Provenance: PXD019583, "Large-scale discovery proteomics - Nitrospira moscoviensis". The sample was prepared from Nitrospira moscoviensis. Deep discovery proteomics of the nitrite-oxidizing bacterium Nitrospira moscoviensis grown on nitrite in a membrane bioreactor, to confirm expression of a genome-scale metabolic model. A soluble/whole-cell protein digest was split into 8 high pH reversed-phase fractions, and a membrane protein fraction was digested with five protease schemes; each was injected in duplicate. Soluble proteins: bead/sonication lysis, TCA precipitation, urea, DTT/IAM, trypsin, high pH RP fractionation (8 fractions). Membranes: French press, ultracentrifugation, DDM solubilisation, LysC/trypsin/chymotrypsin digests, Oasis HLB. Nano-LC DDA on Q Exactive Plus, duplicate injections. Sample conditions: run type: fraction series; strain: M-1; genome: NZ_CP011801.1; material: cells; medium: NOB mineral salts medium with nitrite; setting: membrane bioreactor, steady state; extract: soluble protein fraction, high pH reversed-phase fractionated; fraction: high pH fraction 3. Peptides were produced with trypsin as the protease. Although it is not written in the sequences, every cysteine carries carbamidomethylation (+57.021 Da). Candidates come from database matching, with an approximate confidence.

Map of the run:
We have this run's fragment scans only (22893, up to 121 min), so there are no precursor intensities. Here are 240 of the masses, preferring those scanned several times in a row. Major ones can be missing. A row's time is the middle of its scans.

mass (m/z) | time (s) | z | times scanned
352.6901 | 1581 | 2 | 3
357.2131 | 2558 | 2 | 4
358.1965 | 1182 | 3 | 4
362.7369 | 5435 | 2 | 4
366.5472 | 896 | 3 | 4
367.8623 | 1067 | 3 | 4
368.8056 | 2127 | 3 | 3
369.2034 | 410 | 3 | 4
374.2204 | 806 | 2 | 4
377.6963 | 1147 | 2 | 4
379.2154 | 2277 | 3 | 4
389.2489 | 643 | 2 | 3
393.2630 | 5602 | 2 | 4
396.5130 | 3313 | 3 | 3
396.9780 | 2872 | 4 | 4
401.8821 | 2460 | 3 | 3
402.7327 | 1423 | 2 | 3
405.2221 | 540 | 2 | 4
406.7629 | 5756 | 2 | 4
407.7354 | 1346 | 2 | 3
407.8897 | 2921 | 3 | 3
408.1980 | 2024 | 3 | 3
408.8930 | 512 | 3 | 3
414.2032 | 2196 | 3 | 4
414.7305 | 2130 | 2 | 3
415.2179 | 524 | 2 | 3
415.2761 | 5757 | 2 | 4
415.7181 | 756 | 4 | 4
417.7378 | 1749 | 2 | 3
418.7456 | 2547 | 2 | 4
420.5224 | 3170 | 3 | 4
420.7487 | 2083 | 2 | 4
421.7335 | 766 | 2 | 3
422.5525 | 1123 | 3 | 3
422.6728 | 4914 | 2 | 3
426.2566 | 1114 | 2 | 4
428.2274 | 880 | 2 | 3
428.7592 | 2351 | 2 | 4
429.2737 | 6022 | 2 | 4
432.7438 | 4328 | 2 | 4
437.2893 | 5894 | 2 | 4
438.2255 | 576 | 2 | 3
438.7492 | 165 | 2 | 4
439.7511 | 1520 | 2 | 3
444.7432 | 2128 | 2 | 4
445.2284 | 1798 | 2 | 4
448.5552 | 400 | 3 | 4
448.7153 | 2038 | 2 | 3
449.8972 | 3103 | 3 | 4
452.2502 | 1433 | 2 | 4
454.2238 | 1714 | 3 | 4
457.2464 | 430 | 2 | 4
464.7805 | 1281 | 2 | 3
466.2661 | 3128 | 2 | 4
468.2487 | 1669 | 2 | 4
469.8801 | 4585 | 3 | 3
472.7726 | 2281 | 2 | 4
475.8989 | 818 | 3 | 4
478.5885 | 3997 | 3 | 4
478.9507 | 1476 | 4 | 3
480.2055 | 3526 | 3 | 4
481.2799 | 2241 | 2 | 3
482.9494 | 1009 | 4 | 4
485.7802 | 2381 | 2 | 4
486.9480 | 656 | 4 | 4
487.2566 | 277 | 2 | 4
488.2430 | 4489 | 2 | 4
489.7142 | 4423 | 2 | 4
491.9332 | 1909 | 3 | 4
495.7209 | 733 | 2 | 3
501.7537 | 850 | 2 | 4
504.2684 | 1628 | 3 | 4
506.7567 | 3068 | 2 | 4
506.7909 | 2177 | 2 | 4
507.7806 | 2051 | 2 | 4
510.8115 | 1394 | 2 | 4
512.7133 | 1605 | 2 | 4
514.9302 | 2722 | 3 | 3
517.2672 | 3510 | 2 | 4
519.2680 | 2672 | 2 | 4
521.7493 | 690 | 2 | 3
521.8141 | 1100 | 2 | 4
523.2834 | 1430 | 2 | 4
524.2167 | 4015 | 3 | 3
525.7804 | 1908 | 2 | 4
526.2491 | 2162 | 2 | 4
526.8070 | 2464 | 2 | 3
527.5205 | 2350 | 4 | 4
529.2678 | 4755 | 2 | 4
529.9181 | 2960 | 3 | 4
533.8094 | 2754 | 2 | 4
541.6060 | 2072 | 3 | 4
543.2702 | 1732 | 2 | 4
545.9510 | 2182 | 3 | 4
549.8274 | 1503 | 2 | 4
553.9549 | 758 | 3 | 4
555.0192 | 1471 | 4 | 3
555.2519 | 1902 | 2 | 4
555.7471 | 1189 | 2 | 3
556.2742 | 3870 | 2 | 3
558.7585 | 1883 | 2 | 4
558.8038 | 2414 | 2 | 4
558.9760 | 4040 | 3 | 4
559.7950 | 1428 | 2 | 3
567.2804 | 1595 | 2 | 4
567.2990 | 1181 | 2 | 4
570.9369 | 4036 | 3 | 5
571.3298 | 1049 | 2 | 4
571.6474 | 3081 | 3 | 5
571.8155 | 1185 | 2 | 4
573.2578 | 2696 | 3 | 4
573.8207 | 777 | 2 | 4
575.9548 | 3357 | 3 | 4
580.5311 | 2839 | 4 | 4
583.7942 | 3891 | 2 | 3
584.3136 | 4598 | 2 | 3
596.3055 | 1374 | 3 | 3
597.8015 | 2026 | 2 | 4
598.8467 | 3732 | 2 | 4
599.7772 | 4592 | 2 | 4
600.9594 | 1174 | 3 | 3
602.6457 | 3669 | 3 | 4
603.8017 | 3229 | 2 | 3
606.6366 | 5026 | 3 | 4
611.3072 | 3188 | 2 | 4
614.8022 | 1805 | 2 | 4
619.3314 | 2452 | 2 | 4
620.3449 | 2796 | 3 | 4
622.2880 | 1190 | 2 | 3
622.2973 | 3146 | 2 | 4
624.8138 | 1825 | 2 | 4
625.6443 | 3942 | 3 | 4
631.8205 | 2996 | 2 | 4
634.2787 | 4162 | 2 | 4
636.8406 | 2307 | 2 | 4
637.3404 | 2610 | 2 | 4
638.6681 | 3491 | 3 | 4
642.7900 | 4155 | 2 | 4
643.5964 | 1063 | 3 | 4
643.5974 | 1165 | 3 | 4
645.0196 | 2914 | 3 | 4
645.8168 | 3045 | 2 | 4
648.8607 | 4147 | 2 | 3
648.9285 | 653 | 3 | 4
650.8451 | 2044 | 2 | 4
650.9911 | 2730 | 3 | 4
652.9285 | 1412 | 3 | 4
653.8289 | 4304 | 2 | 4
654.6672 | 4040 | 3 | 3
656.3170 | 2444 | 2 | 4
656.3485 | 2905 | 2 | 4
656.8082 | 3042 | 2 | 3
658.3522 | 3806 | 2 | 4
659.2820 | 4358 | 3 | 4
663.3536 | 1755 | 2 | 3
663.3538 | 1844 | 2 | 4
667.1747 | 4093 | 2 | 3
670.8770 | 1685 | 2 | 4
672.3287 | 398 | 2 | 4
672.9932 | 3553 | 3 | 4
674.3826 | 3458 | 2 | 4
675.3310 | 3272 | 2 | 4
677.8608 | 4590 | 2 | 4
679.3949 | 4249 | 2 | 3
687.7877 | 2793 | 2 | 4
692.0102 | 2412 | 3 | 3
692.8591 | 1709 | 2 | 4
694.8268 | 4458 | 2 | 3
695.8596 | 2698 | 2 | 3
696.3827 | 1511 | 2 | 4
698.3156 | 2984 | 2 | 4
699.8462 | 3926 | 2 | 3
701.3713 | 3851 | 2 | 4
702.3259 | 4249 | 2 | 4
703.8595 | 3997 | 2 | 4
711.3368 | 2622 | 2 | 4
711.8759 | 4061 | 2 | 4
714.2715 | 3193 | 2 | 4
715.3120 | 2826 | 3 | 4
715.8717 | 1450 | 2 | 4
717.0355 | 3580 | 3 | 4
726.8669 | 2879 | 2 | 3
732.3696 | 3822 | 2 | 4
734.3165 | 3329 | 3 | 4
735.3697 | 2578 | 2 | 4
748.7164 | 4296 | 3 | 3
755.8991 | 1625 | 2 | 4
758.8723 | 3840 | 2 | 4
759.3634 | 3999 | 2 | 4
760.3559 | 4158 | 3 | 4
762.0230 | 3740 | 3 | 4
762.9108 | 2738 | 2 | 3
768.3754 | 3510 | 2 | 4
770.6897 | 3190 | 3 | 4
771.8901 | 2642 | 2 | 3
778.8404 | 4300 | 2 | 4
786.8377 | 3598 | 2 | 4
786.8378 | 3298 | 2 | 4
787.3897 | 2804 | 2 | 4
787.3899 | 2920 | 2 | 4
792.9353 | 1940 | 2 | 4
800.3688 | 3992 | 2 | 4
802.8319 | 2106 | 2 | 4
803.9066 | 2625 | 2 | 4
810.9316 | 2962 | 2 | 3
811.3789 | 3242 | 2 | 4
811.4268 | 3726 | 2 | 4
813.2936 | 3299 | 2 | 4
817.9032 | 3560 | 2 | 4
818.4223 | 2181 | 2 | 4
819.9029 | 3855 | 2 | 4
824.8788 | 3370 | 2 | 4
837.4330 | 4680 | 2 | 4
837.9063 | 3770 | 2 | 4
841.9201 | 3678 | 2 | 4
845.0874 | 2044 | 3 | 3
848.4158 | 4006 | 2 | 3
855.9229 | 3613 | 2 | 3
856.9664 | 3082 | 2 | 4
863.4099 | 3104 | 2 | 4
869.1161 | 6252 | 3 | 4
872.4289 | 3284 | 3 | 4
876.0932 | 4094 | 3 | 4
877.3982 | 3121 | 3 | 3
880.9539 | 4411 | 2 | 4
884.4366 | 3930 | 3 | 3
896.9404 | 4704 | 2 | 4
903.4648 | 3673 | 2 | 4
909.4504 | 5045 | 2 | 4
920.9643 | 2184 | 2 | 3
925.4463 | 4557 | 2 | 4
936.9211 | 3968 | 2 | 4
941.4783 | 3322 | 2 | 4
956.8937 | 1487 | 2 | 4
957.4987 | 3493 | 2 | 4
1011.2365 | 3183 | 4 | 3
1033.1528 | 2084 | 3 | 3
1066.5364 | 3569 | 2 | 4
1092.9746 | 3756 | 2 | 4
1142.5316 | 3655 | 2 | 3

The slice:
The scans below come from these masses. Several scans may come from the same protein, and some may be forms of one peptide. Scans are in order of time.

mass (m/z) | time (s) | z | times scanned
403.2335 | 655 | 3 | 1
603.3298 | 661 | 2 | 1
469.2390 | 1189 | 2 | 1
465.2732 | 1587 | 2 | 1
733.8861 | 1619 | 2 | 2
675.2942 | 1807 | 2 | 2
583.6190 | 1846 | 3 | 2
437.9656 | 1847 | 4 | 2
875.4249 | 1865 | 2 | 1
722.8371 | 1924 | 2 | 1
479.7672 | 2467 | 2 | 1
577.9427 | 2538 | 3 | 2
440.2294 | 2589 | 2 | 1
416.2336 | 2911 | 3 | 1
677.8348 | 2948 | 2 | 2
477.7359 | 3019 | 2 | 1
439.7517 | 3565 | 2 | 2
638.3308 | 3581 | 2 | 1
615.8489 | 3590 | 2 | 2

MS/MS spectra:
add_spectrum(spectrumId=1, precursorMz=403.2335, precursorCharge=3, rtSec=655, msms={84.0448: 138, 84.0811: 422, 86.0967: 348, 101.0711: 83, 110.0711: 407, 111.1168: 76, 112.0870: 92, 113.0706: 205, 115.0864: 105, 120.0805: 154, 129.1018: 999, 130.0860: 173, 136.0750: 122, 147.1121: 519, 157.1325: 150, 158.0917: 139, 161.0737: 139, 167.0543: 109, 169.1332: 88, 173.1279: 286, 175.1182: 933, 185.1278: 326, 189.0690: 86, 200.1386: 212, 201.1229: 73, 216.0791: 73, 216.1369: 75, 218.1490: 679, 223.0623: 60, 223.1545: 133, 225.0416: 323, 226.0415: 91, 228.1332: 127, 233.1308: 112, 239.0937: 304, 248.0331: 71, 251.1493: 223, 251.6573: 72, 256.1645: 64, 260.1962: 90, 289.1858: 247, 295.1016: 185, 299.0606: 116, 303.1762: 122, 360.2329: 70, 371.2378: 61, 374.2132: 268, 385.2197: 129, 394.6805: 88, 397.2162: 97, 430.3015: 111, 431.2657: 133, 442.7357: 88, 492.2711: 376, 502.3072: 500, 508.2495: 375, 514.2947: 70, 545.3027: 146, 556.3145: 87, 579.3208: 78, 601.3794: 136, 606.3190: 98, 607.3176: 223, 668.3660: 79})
Ion assignments: 147.1121 [y1 +K], 360.2329 [y3 +GR], 431.2657 [y4 +A], 216.1369 [y4²⁺], 502.3072 [y5 +A], 251.6573 [y5²⁺], 601.3794 [y6 +V], 251.1493 [b2 +HI], 508.2495 [b4 +EQ], 607.3176 [b5 +V], 129.1018 [y1-H2O], 130.0860 [y1-NH3], 223.1545 [a2], 579.3208 [a5], 84.0448 [imm(E-H2O)], 84.0811 [imm(K-NH3)], 86.0967 [imm(L/I)], 101.0711 [imm(Q)], 110.0711 [imm(H)], 112.0870 [imm(R-NH3)]
Peptide candidates:
1) HIEQVVAAGRK (99%)
Protein: histidine kinase (NITMOv2_0173, A0A0K2G6N9)

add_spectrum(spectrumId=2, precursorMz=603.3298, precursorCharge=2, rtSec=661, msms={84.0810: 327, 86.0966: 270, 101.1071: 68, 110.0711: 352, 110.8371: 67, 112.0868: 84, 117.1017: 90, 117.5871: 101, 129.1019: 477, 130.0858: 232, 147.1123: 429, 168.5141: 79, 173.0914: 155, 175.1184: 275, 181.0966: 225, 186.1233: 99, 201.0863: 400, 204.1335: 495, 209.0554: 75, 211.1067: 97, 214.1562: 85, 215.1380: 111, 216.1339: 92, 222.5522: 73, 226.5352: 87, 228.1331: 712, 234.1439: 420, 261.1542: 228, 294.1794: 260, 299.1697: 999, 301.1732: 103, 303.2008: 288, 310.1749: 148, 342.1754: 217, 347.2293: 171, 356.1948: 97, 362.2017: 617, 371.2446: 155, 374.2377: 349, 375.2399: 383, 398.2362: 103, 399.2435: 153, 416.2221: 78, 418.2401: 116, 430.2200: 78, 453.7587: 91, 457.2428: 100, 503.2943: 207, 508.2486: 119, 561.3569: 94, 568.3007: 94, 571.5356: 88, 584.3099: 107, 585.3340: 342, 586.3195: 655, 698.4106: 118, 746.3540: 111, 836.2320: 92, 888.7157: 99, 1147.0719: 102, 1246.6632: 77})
Ion assignments: 147.1123 [y1 +K], 234.1439 [y2 +S], 347.2293 [y3 +L], 561.3569 [y5 +TI], 698.4106 [y6 +H], 418.2401 [y7²⁺ +H], 453.7587 [y8²⁺ +A], 503.2943 [y9²⁺ +V], 201.0863 [b2 +AE], 508.2486 [b5 +VAH], 746.3540 [b7 +HT], 430.2200 [b8²⁺ +I], 129.1019 [y1-H2O], 130.0858 [y1-NH3], 216.1339 [y2-H2O], 173.0914 [a2], 84.0810 [imm(K-NH3)], 86.0966 [imm(L/I)], 101.1071 [imm(K)], 110.0711 [imm(H)]
Peptide candidates:
1) AEVAHHTILSK (90%)
Protein: TnsA endonuclease (NITMOv2_0120, A0A0K2G6K3)

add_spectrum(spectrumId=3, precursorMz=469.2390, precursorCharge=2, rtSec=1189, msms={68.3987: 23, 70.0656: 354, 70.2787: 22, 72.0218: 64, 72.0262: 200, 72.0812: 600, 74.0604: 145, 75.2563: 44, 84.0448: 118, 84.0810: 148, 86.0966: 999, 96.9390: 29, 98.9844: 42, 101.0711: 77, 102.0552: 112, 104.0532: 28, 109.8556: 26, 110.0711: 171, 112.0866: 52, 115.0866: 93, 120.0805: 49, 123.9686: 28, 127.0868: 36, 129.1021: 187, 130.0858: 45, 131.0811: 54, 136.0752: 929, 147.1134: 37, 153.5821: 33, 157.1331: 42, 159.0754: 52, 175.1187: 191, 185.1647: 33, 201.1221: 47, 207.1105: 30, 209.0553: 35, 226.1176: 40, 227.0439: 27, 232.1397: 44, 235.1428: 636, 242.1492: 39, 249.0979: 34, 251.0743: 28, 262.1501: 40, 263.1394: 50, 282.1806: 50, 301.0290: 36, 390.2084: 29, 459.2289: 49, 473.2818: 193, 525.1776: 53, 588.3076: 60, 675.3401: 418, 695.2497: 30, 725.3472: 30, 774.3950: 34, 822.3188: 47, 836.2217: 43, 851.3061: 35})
Ion assignments: 175.1187 [y1 +R], 232.1397 [y2 +G], 473.2818 [y4 +LQ], 588.3076 [y5 +D], 675.3401 [y6 +S], 263.1394 [b2 +YV], 235.1428 [a2], 242.1492 [int LQ], 72.0812 [imm(V)], 84.0448 [imm(Q-NH3)], 86.0966 [imm(L/I)], 101.0711 [imm(Q)], 112.0866 [imm(R-NH3)], 136.0752 [imm(Y)]
Peptide candidates:
1) YVSDLQGR (99%)
Protein: TnsA endonuclease (NITMOv2_0120, A0A0K2G6K3)

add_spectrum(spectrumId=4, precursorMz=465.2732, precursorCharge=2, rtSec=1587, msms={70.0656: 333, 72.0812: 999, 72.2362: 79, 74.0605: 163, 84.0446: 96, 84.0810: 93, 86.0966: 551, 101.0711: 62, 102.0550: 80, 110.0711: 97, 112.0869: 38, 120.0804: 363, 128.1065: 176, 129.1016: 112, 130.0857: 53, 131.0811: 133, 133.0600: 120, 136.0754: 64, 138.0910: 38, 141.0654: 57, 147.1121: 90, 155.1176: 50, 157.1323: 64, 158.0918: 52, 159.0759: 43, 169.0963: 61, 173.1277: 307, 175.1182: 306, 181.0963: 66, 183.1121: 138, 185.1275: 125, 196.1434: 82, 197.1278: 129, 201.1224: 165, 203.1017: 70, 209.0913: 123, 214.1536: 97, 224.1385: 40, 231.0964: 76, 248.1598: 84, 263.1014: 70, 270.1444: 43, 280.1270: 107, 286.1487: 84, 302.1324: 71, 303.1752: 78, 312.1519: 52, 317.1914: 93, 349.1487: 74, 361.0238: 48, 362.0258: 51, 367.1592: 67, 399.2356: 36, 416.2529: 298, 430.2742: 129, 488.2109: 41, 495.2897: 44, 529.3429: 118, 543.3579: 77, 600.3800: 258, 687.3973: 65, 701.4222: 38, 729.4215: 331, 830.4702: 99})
Ion assignments: 175.1182 [y1 +R], 303.1752 [y2 +Q], 529.3429 [y4 +LI], 600.3800 [y5 +A], 729.4215 [y6 +E], 830.4702 [y7 +T], 201.1224 [b2 +VT], 158.0918 [y1-NH3], 286.1487 [y2-NH3], 399.2356 [y3-NH3], 183.1121 [b2-H2O], 312.1519 [b3-H2O], 173.1277 [a2], 157.1323 [int AL-CO], 185.1275 [int AL], 203.1017 [int TE-CO], 231.0964 [int TE], 302.1324 [int TEA], 72.0812 [imm(V)], 74.0605 [imm(T)], 84.0446 [imm(E-H2O)], 86.0966 [imm(L/I)], 101.0711 [imm(Q)], 102.0550 [imm(E)], 112.0869 [imm(R-NH3)]
Peptide candidates:
1) VTEALIQR (99%)
Protein: TnsA endonuclease (NITMOv2_0120, A0A0K2G6K3)

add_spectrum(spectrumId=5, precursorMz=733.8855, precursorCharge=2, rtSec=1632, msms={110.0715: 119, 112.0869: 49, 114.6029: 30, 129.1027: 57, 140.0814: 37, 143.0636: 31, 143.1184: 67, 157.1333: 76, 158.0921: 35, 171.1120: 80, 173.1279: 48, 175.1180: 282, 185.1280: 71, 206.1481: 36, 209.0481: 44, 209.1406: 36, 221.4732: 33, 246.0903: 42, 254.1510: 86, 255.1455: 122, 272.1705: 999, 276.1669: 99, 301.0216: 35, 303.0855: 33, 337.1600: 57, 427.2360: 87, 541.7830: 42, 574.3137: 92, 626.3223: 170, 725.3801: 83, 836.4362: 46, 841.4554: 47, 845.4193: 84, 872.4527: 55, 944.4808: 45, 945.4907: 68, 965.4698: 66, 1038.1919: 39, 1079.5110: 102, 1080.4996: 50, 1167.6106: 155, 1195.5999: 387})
Ion assignments: none made
Peptide candidates: not identified

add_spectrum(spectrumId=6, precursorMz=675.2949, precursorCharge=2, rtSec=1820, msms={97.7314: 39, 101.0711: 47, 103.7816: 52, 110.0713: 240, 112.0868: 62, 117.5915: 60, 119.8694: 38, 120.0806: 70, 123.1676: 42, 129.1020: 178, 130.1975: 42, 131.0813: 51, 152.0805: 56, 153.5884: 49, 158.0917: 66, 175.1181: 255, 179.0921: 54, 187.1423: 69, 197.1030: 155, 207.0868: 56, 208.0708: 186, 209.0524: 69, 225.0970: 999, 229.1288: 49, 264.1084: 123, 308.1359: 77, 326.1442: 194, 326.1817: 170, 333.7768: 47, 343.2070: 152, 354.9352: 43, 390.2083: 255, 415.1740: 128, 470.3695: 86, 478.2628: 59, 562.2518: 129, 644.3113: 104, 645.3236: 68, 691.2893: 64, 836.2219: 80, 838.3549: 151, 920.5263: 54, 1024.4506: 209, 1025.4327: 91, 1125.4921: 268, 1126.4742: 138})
Ion assignments: 175.1181 [y1 +R], 390.2083 [y4 +GSA], 562.2518 [y6 +GD], 691.2893 [y7 +E], 838.3549 [y8 +F], 1024.4506 [y9 +W], 1125.4921 [y10 +T], 225.0970 [b2 +SH], 326.1442 [b3 +T], 158.0917 [y1-NH3], 229.1288 [y2-NH3], 207.0868 [b2-H2O], 308.1359 [b3-H2O], 197.1030 [a2], 110.0713 [imm(H)], 112.0868 [imm(R-NH3)], 120.0806 [imm(F)]
Peptide candidates:
1) SHTWFEGDGSAR (99%)
Protein: histidine kinase (NITMOv2_0173, A0A0K2G6N9)

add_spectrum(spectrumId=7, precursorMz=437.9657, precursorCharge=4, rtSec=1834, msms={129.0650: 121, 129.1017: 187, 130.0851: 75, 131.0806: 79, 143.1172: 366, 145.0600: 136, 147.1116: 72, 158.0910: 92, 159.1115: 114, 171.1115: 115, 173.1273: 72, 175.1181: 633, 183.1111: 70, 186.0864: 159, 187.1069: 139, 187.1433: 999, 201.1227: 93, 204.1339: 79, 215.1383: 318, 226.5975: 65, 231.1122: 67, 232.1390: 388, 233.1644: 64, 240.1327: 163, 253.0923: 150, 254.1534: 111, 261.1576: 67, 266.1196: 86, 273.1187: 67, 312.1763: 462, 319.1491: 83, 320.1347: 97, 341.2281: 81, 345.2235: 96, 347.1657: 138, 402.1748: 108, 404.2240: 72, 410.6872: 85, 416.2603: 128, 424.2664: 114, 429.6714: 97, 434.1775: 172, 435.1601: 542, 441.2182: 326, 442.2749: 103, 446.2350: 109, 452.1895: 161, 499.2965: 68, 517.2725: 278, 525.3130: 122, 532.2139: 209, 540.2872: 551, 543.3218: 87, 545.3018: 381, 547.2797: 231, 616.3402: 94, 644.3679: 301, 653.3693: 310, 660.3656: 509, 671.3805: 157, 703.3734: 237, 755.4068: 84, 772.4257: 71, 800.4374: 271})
Ion assignments: 175.1181 [y1 +R], 312.1763 [y2 +H], 441.2182 [y3 +E], 540.2872 [y4 +V], 653.3693 [y5 +L], 800.4374 [y6 +F], 452.1895 [b4], 226.5975 [b4²⁺], 158.0910 [y1-NH3], 319.1491 [b3-H2O], 320.1347 [b3-NH3], 434.1775 [b4-H2O], 435.1601 [b4-NH3], 532.2139 [b5-NH3], 266.1196 [b5-H2O²⁺], 402.1748 [b9-H2O²⁺], 273.1187 [int SGQ], 446.2350 [int GQFL]
Peptide candidates:
1) QAHDPAGSGQFLVEHR (90%)
Protein: histidine kinase (NITMOv2_0173, A0A0K2G6N9)
Further peaks fit a co-eluting peptide: RALTTQVEQLR, 3+, precursor 438.92. Ions: 341.2281 [b3], 416.2603 [y3], 442.2749 [b4], 543.3218 [b5], 545.3018 [y4], 644.3679 [y5], 671.3805 [b6], 772.4257 [y6]

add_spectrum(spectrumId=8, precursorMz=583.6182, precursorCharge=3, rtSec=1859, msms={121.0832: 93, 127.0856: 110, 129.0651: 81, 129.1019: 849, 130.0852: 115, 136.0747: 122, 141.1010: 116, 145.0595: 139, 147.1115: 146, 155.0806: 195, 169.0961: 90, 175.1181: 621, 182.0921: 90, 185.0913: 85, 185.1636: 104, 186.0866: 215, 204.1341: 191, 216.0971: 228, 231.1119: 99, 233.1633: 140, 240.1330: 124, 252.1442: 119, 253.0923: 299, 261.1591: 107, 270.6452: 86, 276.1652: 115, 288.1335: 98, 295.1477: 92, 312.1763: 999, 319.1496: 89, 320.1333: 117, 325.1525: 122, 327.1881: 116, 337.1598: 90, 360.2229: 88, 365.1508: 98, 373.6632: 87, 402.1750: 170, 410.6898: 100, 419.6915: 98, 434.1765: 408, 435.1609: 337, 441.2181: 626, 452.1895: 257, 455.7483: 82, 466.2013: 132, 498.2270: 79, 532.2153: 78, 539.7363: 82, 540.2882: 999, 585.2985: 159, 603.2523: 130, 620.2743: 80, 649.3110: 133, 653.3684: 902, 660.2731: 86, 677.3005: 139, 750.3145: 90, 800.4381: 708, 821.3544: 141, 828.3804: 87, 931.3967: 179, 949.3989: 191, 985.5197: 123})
The same neutral mass as scan 7, in a different charge state and at about the same time. The peaks in common include scan 7's b4, y1, y2, y3, y4, y5 and y6.
Ion assignments: 175.1181 [y1 +R], 312.1763 [y2 +H], 441.2181 [y3 +E], 540.2882 [y4 +V], 270.6452 [y4²⁺], 653.3684 [y5 +L], 327.1881 [y5²⁺], 800.4381 [y6 +F], 985.5197 [y8 +GQ], 337.1598 [b3 +QAH], 452.1895 [b4 +D], 620.2743 [b6 +PA], 677.3005 [b7 +G], 821.3544 [b9 +SG], 949.3989 [b10 +Q], 295.1477 [y2-NH3], 455.7483 [y7-H2O²⁺], 182.0921 [b2-H2O], 319.1496 [b3-H2O], 320.1333 [b3-NH3], 434.1765 [b4-H2O], 435.1609 [b4-NH3], 532.2153 [b5-NH3], 603.2523 [b6-NH3], 660.2731 [b7-NH3], 373.6632 [b8-H2O²⁺], 402.1750 [b9-H2O²⁺], 931.3967 [b10-H2O], 466.2013 [b10-H2O²⁺], 539.7363 [b11-H2O²⁺], 129.0651 [int AG], 141.1010 [int PA-CO], 145.0595 [int GS], 169.0961 [int PA], 186.0866 [int GQ], 216.0971 [int AGS], 233.1633 [int FL-CO], 253.0923 [int HD], 261.1591 [int FL], 498.2270 [int PAGSGQ]
Peptide candidates:
1) QAHDPAGSGQFLVEHR (99%)
Protein: histidine kinase (NITMOv2_0173, A0A0K2G6N9)

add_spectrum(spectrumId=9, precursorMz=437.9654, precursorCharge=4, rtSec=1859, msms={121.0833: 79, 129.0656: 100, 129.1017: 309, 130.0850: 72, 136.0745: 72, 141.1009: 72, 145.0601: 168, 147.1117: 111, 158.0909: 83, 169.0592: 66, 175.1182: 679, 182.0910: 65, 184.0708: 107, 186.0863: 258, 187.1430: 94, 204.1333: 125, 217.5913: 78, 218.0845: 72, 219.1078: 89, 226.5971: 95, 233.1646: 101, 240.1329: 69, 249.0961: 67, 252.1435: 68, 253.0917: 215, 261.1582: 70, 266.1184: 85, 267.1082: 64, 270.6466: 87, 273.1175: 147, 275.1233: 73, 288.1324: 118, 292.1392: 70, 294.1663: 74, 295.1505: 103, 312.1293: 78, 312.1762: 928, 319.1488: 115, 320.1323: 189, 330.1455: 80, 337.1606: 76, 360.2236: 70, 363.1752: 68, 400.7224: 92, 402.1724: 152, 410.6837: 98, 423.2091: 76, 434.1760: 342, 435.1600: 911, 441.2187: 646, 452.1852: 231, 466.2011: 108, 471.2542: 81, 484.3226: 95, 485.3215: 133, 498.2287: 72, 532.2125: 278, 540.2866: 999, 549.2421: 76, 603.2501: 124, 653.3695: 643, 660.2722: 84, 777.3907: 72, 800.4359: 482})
The same neutral mass as scan 8, at another charge and at about the same time. Recurring here: that scan's b4, y1, y2, y3, y4, y4²⁺, y5 and y6.
Ion assignments: 175.1182 [y1 +R], 312.1762 [y2 +H], 441.2187 [y3 +E], 540.2866 [y4 +V], 270.6466 [y4²⁺], 653.3695 [y5 +L], 800.4359 [y6 +F], 400.7224 [y6²⁺], 337.1606 [b3 +QAH], 452.1852 [b4 +D], 226.5971 [b4²⁺], 549.2421 [b5 +P], 275.1233 [b5²⁺], 158.0909 [y1-NH3], 294.1663 [y2-H2O], 295.1505 [y2-NH3], 423.2091 [y3-H2O], 182.0910 [b2-H2O], 319.1488 [b3-H2O], 320.1323 [b3-NH3], 434.1760 [b4-H2O], 435.1600 [b4-NH3], 217.5913 [b4-H2O²⁺], 218.0845 [b4-NH3²⁺], 532.2125 [b5-NH3], 266.1184 [b5-H2O²⁺], 603.2501 [b6-NH3], 660.2722 [b7-NH3], 330.1455 [b7-H2O²⁺], 402.1724 [b9-H2O²⁺], 466.2011 [b10-H2O²⁺], 129.0656 [int AG], 145.0601 [int GS], 186.0863 [int GQ], 233.1646 [int FL-CO], 249.0961 [int EH-H2O], 253.0917 [int HD], 261.1582 [int FL], 267.1082 [int EH], 273.1175 [int SGQ], 360.2236 [int FLV], 498.2287 [int PAGSGQ]
Peptide candidates:
1) QAHDPAGSGQFLVEHR (99%)
Protein: histidine kinase (NITMOv2_0173, A0A0K2G6N9)

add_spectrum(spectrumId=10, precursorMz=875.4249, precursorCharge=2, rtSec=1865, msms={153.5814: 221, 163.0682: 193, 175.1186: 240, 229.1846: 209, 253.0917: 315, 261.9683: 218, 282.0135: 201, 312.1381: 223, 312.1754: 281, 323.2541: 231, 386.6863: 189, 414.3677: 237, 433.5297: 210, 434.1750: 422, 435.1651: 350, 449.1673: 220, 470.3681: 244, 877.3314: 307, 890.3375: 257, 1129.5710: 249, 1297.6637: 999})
Ion assignments: 175.1186 [y1 +R], 312.1754 [y2 +H], 1129.5710 [y10], 1297.6637 [y12 +PA], 434.1750 [b4-H2O], 435.1651 [b4-NH3], 253.0917 [int HD]
Peptide candidates:
1) QAHDPAGSGQFLVEHR via the M+1 peak (90%)
Protein: histidine kinase (NITMOv2_0173, A0A0K2G6N9)

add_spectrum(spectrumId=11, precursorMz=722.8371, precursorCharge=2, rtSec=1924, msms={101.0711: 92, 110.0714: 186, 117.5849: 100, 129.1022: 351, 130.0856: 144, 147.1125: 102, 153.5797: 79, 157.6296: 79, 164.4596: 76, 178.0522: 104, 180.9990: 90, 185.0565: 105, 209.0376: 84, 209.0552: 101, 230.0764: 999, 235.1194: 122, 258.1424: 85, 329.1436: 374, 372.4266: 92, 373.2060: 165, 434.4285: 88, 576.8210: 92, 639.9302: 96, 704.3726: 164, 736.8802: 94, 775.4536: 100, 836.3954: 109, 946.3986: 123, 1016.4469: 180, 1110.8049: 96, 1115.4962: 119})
Ion assignments: 147.1125 [y1 +K], 373.2060 [y3 +PE], 1016.4469 [y8], 230.0764 [b2 +DN], 329.1436 [b3 +V], 129.1022 [y1-H2O], 130.0856 [y1-NH3], 258.1424 [y2-H2O], 235.1194 [int HP], 101.0711 [imm(Q)], 110.0714 [imm(H)]
Peptide candidates:
1) DNVVACQFHPEK via the M+1 peak (85%)
Protein: Imidazole glycerol phosphate synthase subunit HisH (hisH, A0A0K2G8K5)

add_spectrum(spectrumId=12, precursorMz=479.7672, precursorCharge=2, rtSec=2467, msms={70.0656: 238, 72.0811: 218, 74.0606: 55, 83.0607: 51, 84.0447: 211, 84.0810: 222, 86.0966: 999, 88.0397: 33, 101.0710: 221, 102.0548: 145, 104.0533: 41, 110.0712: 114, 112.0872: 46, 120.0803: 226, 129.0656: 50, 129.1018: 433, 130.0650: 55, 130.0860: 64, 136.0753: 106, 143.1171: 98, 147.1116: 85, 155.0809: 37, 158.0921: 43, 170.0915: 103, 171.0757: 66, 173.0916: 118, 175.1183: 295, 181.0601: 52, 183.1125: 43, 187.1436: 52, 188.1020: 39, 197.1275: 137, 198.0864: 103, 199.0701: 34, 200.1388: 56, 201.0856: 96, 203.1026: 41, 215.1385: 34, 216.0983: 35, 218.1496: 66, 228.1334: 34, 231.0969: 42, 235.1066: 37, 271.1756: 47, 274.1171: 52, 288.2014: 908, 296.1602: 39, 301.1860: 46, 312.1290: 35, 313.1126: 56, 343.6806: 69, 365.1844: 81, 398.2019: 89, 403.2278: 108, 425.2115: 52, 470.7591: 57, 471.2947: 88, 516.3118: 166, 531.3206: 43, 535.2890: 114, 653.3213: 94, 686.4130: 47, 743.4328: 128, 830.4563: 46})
Ion assignments: 175.1183 [y1 +R], 288.2014 [y2 +I], 403.2278 [y3 +D], 516.3118 [y4 +L], 686.4130 [y6 +GI], 743.4328 [y7 +G], 216.0983 [b2 +QS], 158.0921 [y1-NH3], 271.1756 [y2-NH3], 198.0864 [b2-H2O], 199.0701 [b2-NH3], 312.1290 [b4-H2O], 313.1126 [b4-NH3], 425.2115 [b5-H2O], 653.3213 [b7-H2O], 101.0710 [a1], 188.1020 [a2], 470.7591 [precursor-H2O²⁺], 228.1334 [int GGI], 84.0447 [imm(Q-NH3)], 86.0966 [imm(L/I)], 88.0397 [imm(D)], 112.0872 [imm(R-NH3)]
Peptide candidates:
1) QSGGILDIR (99%)
Protein: histidine kinase (NITMOv2_0173, A0A0K2G6N9)

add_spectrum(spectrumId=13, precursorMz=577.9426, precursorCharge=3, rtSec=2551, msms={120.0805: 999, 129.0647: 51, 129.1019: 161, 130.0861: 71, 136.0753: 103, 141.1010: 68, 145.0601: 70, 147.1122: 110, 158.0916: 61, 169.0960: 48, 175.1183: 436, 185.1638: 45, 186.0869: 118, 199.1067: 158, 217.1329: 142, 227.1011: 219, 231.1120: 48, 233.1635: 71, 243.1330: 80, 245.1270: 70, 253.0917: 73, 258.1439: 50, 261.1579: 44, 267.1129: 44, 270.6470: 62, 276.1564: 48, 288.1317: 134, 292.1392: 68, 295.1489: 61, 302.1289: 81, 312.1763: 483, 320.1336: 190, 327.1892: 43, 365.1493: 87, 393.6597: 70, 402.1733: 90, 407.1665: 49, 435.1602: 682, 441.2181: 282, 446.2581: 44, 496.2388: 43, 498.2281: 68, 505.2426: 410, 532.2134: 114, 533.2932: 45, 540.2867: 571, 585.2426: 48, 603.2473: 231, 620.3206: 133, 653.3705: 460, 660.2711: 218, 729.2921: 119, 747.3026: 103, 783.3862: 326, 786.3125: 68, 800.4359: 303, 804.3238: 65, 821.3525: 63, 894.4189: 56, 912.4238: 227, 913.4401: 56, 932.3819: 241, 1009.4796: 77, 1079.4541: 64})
Relative to scan 9, this peptide measures about 17.03 Da lighter. Recurring here: scan 9's y1, y2, y3, y4, y4²⁺, y5 and y6. Moved by the same mass: that scan's b3 to 320.1336, b4 to 435.1602, b5 to 532.2134.
Ion assignments: 175.1183 [y1 +R], 312.1763 [y2 +H], 441.2181 [y3 +E], 540.2867 [y4 +V], 270.6470 [y4²⁺], 653.3705 [y5 +L], 327.1892 [y5²⁺], 800.4359 [y6 +F], 320.1336 [b3 +(-17.03)-QAH], 435.1602 [b4 +D], 532.2134 [b5 +P], 603.2473 [b6 +A], 302.1289 [b6²⁺], 660.2711 [b7 +G], 747.3026 [b8 +S], 804.3238 [b9 +G], 932.3819 [b10 +Q], 1079.4541 [b11 +F], 158.0916 [y1-NH3], 295.1489 [y2-NH3], 585.2426 [b6-H2O], 729.2921 [b8-H2O], 365.1493 [b8-H2O²⁺], 786.3125 [b9-H2O], 393.6597 [b9-H2O²⁺], 292.1392 [a3], 407.1665 [a4], 129.0647 [int AG], 141.1010 [int PA-CO], 145.0601 [int GS], 169.0960 [int PA], 186.0869 [int GQ], 233.1635 [int FL-CO], 253.0917 [int HD], 261.1579 [int FL], 498.2281 [int PAGSGQ], 120.0805 [imm(F)]
Peptide candidates:
1) (-17.03)-QAHDPAGSGQFLVEHR (99%)
Protein: histidine kinase (NITMOv2_0173, A0A0K2G6N9)

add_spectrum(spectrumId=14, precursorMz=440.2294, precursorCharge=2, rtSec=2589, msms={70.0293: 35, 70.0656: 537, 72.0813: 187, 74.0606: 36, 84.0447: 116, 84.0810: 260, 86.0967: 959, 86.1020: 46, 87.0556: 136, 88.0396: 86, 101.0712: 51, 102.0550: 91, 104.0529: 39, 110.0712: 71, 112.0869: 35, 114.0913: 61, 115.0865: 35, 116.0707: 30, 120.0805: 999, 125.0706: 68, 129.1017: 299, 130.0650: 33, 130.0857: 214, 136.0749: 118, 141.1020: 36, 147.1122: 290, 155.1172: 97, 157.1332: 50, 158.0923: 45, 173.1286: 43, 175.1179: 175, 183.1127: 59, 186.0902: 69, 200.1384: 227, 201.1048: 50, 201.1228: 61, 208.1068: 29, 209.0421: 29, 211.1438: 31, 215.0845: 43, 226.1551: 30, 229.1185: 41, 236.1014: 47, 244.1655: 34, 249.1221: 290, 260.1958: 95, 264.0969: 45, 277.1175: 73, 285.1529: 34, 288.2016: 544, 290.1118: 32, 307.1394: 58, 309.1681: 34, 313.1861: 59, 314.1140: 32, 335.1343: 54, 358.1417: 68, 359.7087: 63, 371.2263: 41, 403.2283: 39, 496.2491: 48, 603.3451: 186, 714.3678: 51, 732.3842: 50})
Ion assignments: 175.1179 [y1 +R], 288.2016 [y2 +L], 403.2283 [y3 +D], 603.3451 [y5 +SL], 732.3842 [y6 +E], 277.1175 [b2 +FE], 158.0923 [y1-NH3], 714.3678 [y6-H2O], 249.1221 [a2], 173.1286 [int SL-CO], 183.1127 [int SL-H2O], 201.1228 [int SL], 229.1185 [int LD], 84.0447 [imm(E-H2O)], 86.0967 [imm(L/I)], 88.0396 [imm(D)], 102.0550 [imm(E)], 112.0869 [imm(R-NH3)], 120.0805 [imm(F)]
Peptide candidates:
1) FESLDLR (98%)
Protein: Replicative DNA helicase (dnaC, A0A0K2GGT0)

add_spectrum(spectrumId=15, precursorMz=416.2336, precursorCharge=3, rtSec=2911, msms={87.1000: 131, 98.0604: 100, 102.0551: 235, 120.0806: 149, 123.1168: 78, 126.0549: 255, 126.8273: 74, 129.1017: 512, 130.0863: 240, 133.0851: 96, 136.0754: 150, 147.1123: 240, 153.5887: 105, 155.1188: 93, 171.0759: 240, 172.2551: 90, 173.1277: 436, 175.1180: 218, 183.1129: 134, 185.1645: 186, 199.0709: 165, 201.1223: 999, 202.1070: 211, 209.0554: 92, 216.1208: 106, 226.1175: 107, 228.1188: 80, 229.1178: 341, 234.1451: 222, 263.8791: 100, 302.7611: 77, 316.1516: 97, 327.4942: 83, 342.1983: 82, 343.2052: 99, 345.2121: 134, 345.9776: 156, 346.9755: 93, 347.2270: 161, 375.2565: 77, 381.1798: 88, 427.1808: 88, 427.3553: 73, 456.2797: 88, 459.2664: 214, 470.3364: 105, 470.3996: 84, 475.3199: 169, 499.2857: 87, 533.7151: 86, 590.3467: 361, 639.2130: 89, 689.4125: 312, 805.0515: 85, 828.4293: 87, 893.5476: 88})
Ion assignments: 147.1123 [y1 +K], 234.1451 [y2 +S], 347.2270 [y3 +L], 475.3199 [y4 +K], 590.3467 [y5 +D], 689.4125 [y6 +V], 345.2121 [y6²⁺], 459.2664 [y8²⁺ +DL], 129.1017 [y1-H2O], 130.0863 [y1-NH3], 199.0709 [b2-H2O], 427.1808 [b4-H2O], 102.0551 [a1], 342.1983 [int LDL], 456.2797 [int LVDK]
Peptide candidates:
1) ESLDLVDKLSK (99%)
Protein: Replicative DNA helicase (dnaC, A0A0K2GGT0)

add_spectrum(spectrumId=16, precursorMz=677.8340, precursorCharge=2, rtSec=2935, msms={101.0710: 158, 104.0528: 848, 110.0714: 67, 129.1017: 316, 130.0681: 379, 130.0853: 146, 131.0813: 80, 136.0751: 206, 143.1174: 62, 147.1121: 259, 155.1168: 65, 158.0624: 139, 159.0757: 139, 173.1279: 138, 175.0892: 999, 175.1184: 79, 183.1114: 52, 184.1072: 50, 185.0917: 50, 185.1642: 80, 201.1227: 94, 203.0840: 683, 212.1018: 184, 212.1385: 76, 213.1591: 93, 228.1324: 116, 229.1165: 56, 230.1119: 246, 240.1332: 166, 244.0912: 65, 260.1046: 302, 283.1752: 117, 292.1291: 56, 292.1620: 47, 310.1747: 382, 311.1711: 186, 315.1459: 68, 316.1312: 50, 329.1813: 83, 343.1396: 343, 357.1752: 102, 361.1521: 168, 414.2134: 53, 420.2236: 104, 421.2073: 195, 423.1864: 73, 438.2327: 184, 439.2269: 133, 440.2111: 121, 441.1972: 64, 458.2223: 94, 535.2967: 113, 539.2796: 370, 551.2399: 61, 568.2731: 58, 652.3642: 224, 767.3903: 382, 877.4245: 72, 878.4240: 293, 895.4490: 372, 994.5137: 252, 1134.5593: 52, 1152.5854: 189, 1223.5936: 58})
Ion assignments: 147.1121 [y1 +K], 310.1747 [y2 +Y], 438.2327 [y3 +Q], 539.2796 [y4 +T], 652.3642 [y5 +L], 767.3903 [y6 +D], 895.4490 [y7 +Q], 994.5137 [y8 +V], 1152.5854 [y10 +GT], 203.0840 [b2 +MA], 260.1046 [b3 +G], 361.1521 [b4 +T], 129.1017 [y1-H2O], 130.0853 [y1-NH3], 292.1620 [y2-H2O], 420.2236 [y3-H2O], 421.2073 [y3-NH3], 878.4240 [y7-NH3], 439.2269 [y7-H2O²⁺], 343.1396 [b4-H2O], 175.0892 [a2], 131.0813 [int GT-CO], 159.0757 [int GT], 173.1279 [int TV-CO], 183.1114 [int TV-H2O], 201.1227 [int TV], 212.1018 [int TQ-H2O], 228.1324 [int VQ], 229.1165 [int DL], 230.1119 [int TQ], 244.0912 [int QD], 292.1291 [int QY], 311.1711 [int TVQ-H2O], 329.1813 [int TVQ], 357.1752 [int QDL], 458.2223 [int QDLT], 101.0710 [imm(Q)], 104.0528 [imm(M)], 136.0751 [imm(Y)]
Peptide candidates:
1) MAGTVQDLTQYK (99%)
Protein: histidine kinase (NITMOv2_0173, A0A0K2G6N9)

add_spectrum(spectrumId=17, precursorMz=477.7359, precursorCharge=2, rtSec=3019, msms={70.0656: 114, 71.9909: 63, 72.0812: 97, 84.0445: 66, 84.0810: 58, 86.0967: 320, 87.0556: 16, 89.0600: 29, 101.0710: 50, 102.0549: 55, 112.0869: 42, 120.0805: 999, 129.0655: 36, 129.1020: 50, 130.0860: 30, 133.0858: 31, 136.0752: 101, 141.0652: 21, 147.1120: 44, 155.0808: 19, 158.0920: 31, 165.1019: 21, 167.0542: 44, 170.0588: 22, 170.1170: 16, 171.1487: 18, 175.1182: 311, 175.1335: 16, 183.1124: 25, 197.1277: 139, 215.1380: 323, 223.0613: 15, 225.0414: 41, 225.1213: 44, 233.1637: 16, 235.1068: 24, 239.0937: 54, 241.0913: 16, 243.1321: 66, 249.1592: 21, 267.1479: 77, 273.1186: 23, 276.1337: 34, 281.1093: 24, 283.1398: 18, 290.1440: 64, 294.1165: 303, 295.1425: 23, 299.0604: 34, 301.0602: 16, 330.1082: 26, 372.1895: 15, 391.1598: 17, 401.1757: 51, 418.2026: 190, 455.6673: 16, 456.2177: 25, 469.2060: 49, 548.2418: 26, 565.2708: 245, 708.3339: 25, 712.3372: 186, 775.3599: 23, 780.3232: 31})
Ion assignments: 175.1182 [y1 +R], 290.1440 [y2 +D], 418.2026 [y3 +Q], 565.2708 [y4 +F], 283.1398 [y4²⁺], 712.3372 [y5 +F], 243.1321 [b2 +EL], 158.0920 [y1-NH3], 273.1186 [y2-NH3], 401.1757 [y3-NH3], 548.2418 [y4-NH3], 225.1213 [b2-H2O], 372.1895 [b3-H2O], 102.0549 [a1], 215.1380 [a2], 267.1479 [int FF-CO], 276.1337 [int FQ], 295.1425 [int FF], 391.1598 [int FQD], 84.0445 [imm(E-H2O)], 86.0967 [imm(L/I)], 101.0710 [imm(Q)], 112.0869 [imm(R-NH3)], 120.0805 [imm(F)]
Peptide candidates:
1) ELFFQDR (99%)
Protein: Replicative DNA helicase (dnaC, A0A0K2GGT0)

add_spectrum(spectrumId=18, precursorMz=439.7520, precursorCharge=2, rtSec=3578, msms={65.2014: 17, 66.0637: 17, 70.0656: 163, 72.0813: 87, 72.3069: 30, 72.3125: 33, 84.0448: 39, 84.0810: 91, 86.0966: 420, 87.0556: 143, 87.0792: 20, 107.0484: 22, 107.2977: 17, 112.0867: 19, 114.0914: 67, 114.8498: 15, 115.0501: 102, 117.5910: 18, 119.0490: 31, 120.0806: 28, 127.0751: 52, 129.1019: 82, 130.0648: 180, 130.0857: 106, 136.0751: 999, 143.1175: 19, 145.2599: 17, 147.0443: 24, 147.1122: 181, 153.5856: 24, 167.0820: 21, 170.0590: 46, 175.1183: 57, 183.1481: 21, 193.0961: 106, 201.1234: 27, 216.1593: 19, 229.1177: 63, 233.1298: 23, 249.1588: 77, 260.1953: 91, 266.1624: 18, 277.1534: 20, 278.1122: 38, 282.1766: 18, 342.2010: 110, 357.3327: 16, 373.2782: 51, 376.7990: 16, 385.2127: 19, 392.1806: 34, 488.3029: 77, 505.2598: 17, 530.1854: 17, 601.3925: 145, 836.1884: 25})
Ion assignments: 147.1122 [y1 +K], 260.1953 [y2 +I], 373.2782 [y3 +L], 488.3029 [y4 +D], 601.3925 [y5 +L], 115.0501 [b2 +GG], 278.1122 [b3 +Y], 129.1019 [y1-H2O], 130.0857 [y1-NH3], 87.0556 [a2], 201.1234 [int LD-CO], 229.1177 [int LD], 249.1588 [int YL-CO], 277.1534 [int YL], 342.2010 [int LDL], 392.1806 [int YLD], 505.2598 [int YLDL], 84.0810 [imm(K-NH3)], 86.0966 [imm(L/I)], 136.0751 [imm(Y)]
Peptide candidates:
1) GGYLDLIK (99%)
Protein: O-methyltransferase, family 2:Generic methyltransferase (NITMOv2_1322, A0A0K2G9Y2)

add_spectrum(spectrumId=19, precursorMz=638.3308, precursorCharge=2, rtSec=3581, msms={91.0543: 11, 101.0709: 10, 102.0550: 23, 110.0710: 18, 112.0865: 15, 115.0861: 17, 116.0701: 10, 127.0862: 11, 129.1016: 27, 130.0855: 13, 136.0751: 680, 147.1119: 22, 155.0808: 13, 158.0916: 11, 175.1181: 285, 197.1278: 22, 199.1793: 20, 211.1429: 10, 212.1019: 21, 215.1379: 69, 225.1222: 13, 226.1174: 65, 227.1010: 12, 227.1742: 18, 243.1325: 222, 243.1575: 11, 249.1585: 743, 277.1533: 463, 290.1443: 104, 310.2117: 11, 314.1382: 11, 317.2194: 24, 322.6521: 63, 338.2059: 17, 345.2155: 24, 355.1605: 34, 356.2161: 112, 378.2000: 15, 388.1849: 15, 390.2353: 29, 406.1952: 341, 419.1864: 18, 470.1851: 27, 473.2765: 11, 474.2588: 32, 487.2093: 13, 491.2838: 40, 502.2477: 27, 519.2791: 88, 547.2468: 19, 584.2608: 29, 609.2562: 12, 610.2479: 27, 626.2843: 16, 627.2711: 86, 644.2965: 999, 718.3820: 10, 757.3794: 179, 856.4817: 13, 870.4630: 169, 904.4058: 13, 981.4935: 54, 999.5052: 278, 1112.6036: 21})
Ion assignments: 175.1181 [y1 +R], 290.1443 [y2 +D], 419.1864 [y3 +E], 547.2468 [y4 +Q], 644.2965 [y5 +P], 322.6521 [y5²⁺], 757.3794 [y6 +I], 870.4630 [y7 +L], 999.5052 [y8 +E], 277.1533 [b2 +YL], 406.1952 [b3 +E], 519.2791 [b4 +L], 158.0916 [y1-NH3], 626.2843 [y5-H2O], 627.2711 [y5-NH3], 314.1382 [y5-NH3²⁺], 981.4935 [y8-H2O], 388.1849 [b3-H2O], 249.1585 [a2], 378.2000 [a3], 491.2838 [a4], 199.1793 [int LI-CO], 211.1429 [int IP], 215.1379 [int LE-CO], 225.1222 [int LE-H2O], 226.1174 [int PQ], 227.1742 [int LI], 243.1325 [int LE], 338.2059 [int LEL-H2O], 355.1605 [int PQE], 356.2161 [int LEL], 470.1851 [int PQED], 101.0709 [imm(Q)], 102.0550 [imm(E)], 112.0865 [imm(R-NH3)], 136.0751 [imm(Y)]
Peptide candidates:
1) YLELIPQEDR (99%)
Protein: histidine kinase (NITMOv2_0173, A0A0K2G6N9)

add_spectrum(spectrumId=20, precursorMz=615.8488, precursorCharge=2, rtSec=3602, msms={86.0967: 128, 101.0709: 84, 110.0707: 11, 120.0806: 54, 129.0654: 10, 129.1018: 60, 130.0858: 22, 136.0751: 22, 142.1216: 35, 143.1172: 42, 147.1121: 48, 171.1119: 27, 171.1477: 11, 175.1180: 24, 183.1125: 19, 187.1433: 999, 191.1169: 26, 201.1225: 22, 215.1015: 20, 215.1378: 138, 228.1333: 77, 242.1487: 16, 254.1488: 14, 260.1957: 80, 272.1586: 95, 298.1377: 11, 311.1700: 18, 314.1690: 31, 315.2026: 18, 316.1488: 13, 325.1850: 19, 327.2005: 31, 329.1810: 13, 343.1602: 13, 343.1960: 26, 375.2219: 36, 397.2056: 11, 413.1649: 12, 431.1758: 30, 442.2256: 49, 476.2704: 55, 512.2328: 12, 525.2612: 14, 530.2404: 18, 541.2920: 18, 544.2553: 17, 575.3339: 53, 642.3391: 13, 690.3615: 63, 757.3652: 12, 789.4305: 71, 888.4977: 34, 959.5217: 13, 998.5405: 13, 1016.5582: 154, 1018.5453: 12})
Ion assignments: 147.1121 [y1 +K], 260.1957 [y2 +L], 375.2219 [y3 +D], 476.2704 [y4 +T], 575.3339 [y5 +V], 690.3615 [y6 +D], 789.4305 [y7 +V], 888.4977 [y8 +V], 1016.5582 [y10 +GA], 215.1378 [b2 +TI], 272.1586 [b3 +G], 343.1960 [b4 +A], 129.1018 [y1-H2O], 130.0858 [y1-NH3], 998.5405 [y10-H2O], 254.1488 [b3-H2O], 325.1850 [b4-H2O], 187.1433 [a2], 315.2026 [a4], 101.0709 [int GA-CO], 129.0654 [int GA], 143.1172 [int IG-CO], 171.1119 [int IG], 183.1125 [int VT-H2O], 201.1225 [int VT], 215.1015 [int VD], 228.1333 [int GAV], 242.1487 [int IGA], 298.1377 [int DVT-H2O], 314.1690 [int VVD], 316.1488 [int DVT], 327.2005 [int GAVV], 431.1758 [int DVTD], 86.0967 [imm(L/I)]
Peptide candidates:
1) TIGAVVDVTDLK (99%)
Protein: histidine kinase (NITMOv2_0173, A0A0K2G6N9)

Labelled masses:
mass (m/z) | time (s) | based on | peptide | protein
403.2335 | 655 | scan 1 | HIEQVVAAGRK | histidine kinase (A0A0K2G6N9)
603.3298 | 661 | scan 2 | AEVAHHTILSK | TnsA endonuclease (A0A0K2G6K3)
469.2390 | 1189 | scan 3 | YVSDLQGR | TnsA endonuclease (A0A0K2G6K3)
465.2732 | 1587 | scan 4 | VTEALIQR | TnsA endonuclease (A0A0K2G6K3)
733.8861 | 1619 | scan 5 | unknown | -
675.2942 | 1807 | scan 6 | SHTWFEGDGSAR | histidine kinase (A0A0K2G6N9)
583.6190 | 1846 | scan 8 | QAHDPAGSGQFLVEHR | histidine kinase (A0A0K2G6N9)
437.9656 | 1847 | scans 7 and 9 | QAHDPAGSGQFLVEHR | histidine kinase (A0A0K2G6N9)
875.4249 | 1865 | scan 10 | QAHDPAGSGQFLVEHR via the M+1 peak | histidine kinase (A0A0K2G6N9)
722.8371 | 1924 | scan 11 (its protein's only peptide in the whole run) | DNVVACQFHPEK via the M+1 peak | hisH (rests on one peptide)
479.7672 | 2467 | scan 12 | QSGGILDIR | histidine kinase (A0A0K2G6N9)
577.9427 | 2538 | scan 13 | (-17.03)-QAHDPAGSGQFLVEHR | histidine kinase (A0A0K2G6N9)
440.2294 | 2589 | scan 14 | FESLDLR | dnaC
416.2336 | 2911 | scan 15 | ESLDLVDKLSK | dnaC
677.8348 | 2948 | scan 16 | MAGTVQDLTQYK | histidine kinase (A0A0K2G6N9)
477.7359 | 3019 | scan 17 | ELFFQDR | dnaC
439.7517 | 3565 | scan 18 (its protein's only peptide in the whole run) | GGYLDLIK | O-methyltransferase, family 2:Generic methyltransferase (A0A0K2G9Y2) (rests on one peptide)
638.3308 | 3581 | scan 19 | YLELIPQEDR | histidine kinase (A0A0K2G6N9)
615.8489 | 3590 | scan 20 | TIGAVVDVTDLK | histidine kinase (A0A0K2G6N9)

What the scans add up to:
- Scans 1, 6, 7, 8, 9, 10, 12, 13, 16, 19 and 20: 7 peptides of histidine kinase (NITMOv2_0173, A0A0K2G6N9). These scans cover residues 274-285, 470-479, 488-503, 518-529, 534-545, 598-608 and 688-696 of its 956 residues.
- Scans 2, 3 and 4: 3 peptides of TnsA endonuclease (NITMOv2_0120, A0A0K2G6K3). These scans cover residues 8-15, 137-144 and 208-218 of its 266 residues.
- Scans 14, 15 and 17: 3 peptides of Replicative DNA helicase (dnaC, A0A0K2GGT0). These scans cover residues 189-199, 448-454 and 458-464 of its 466 residues.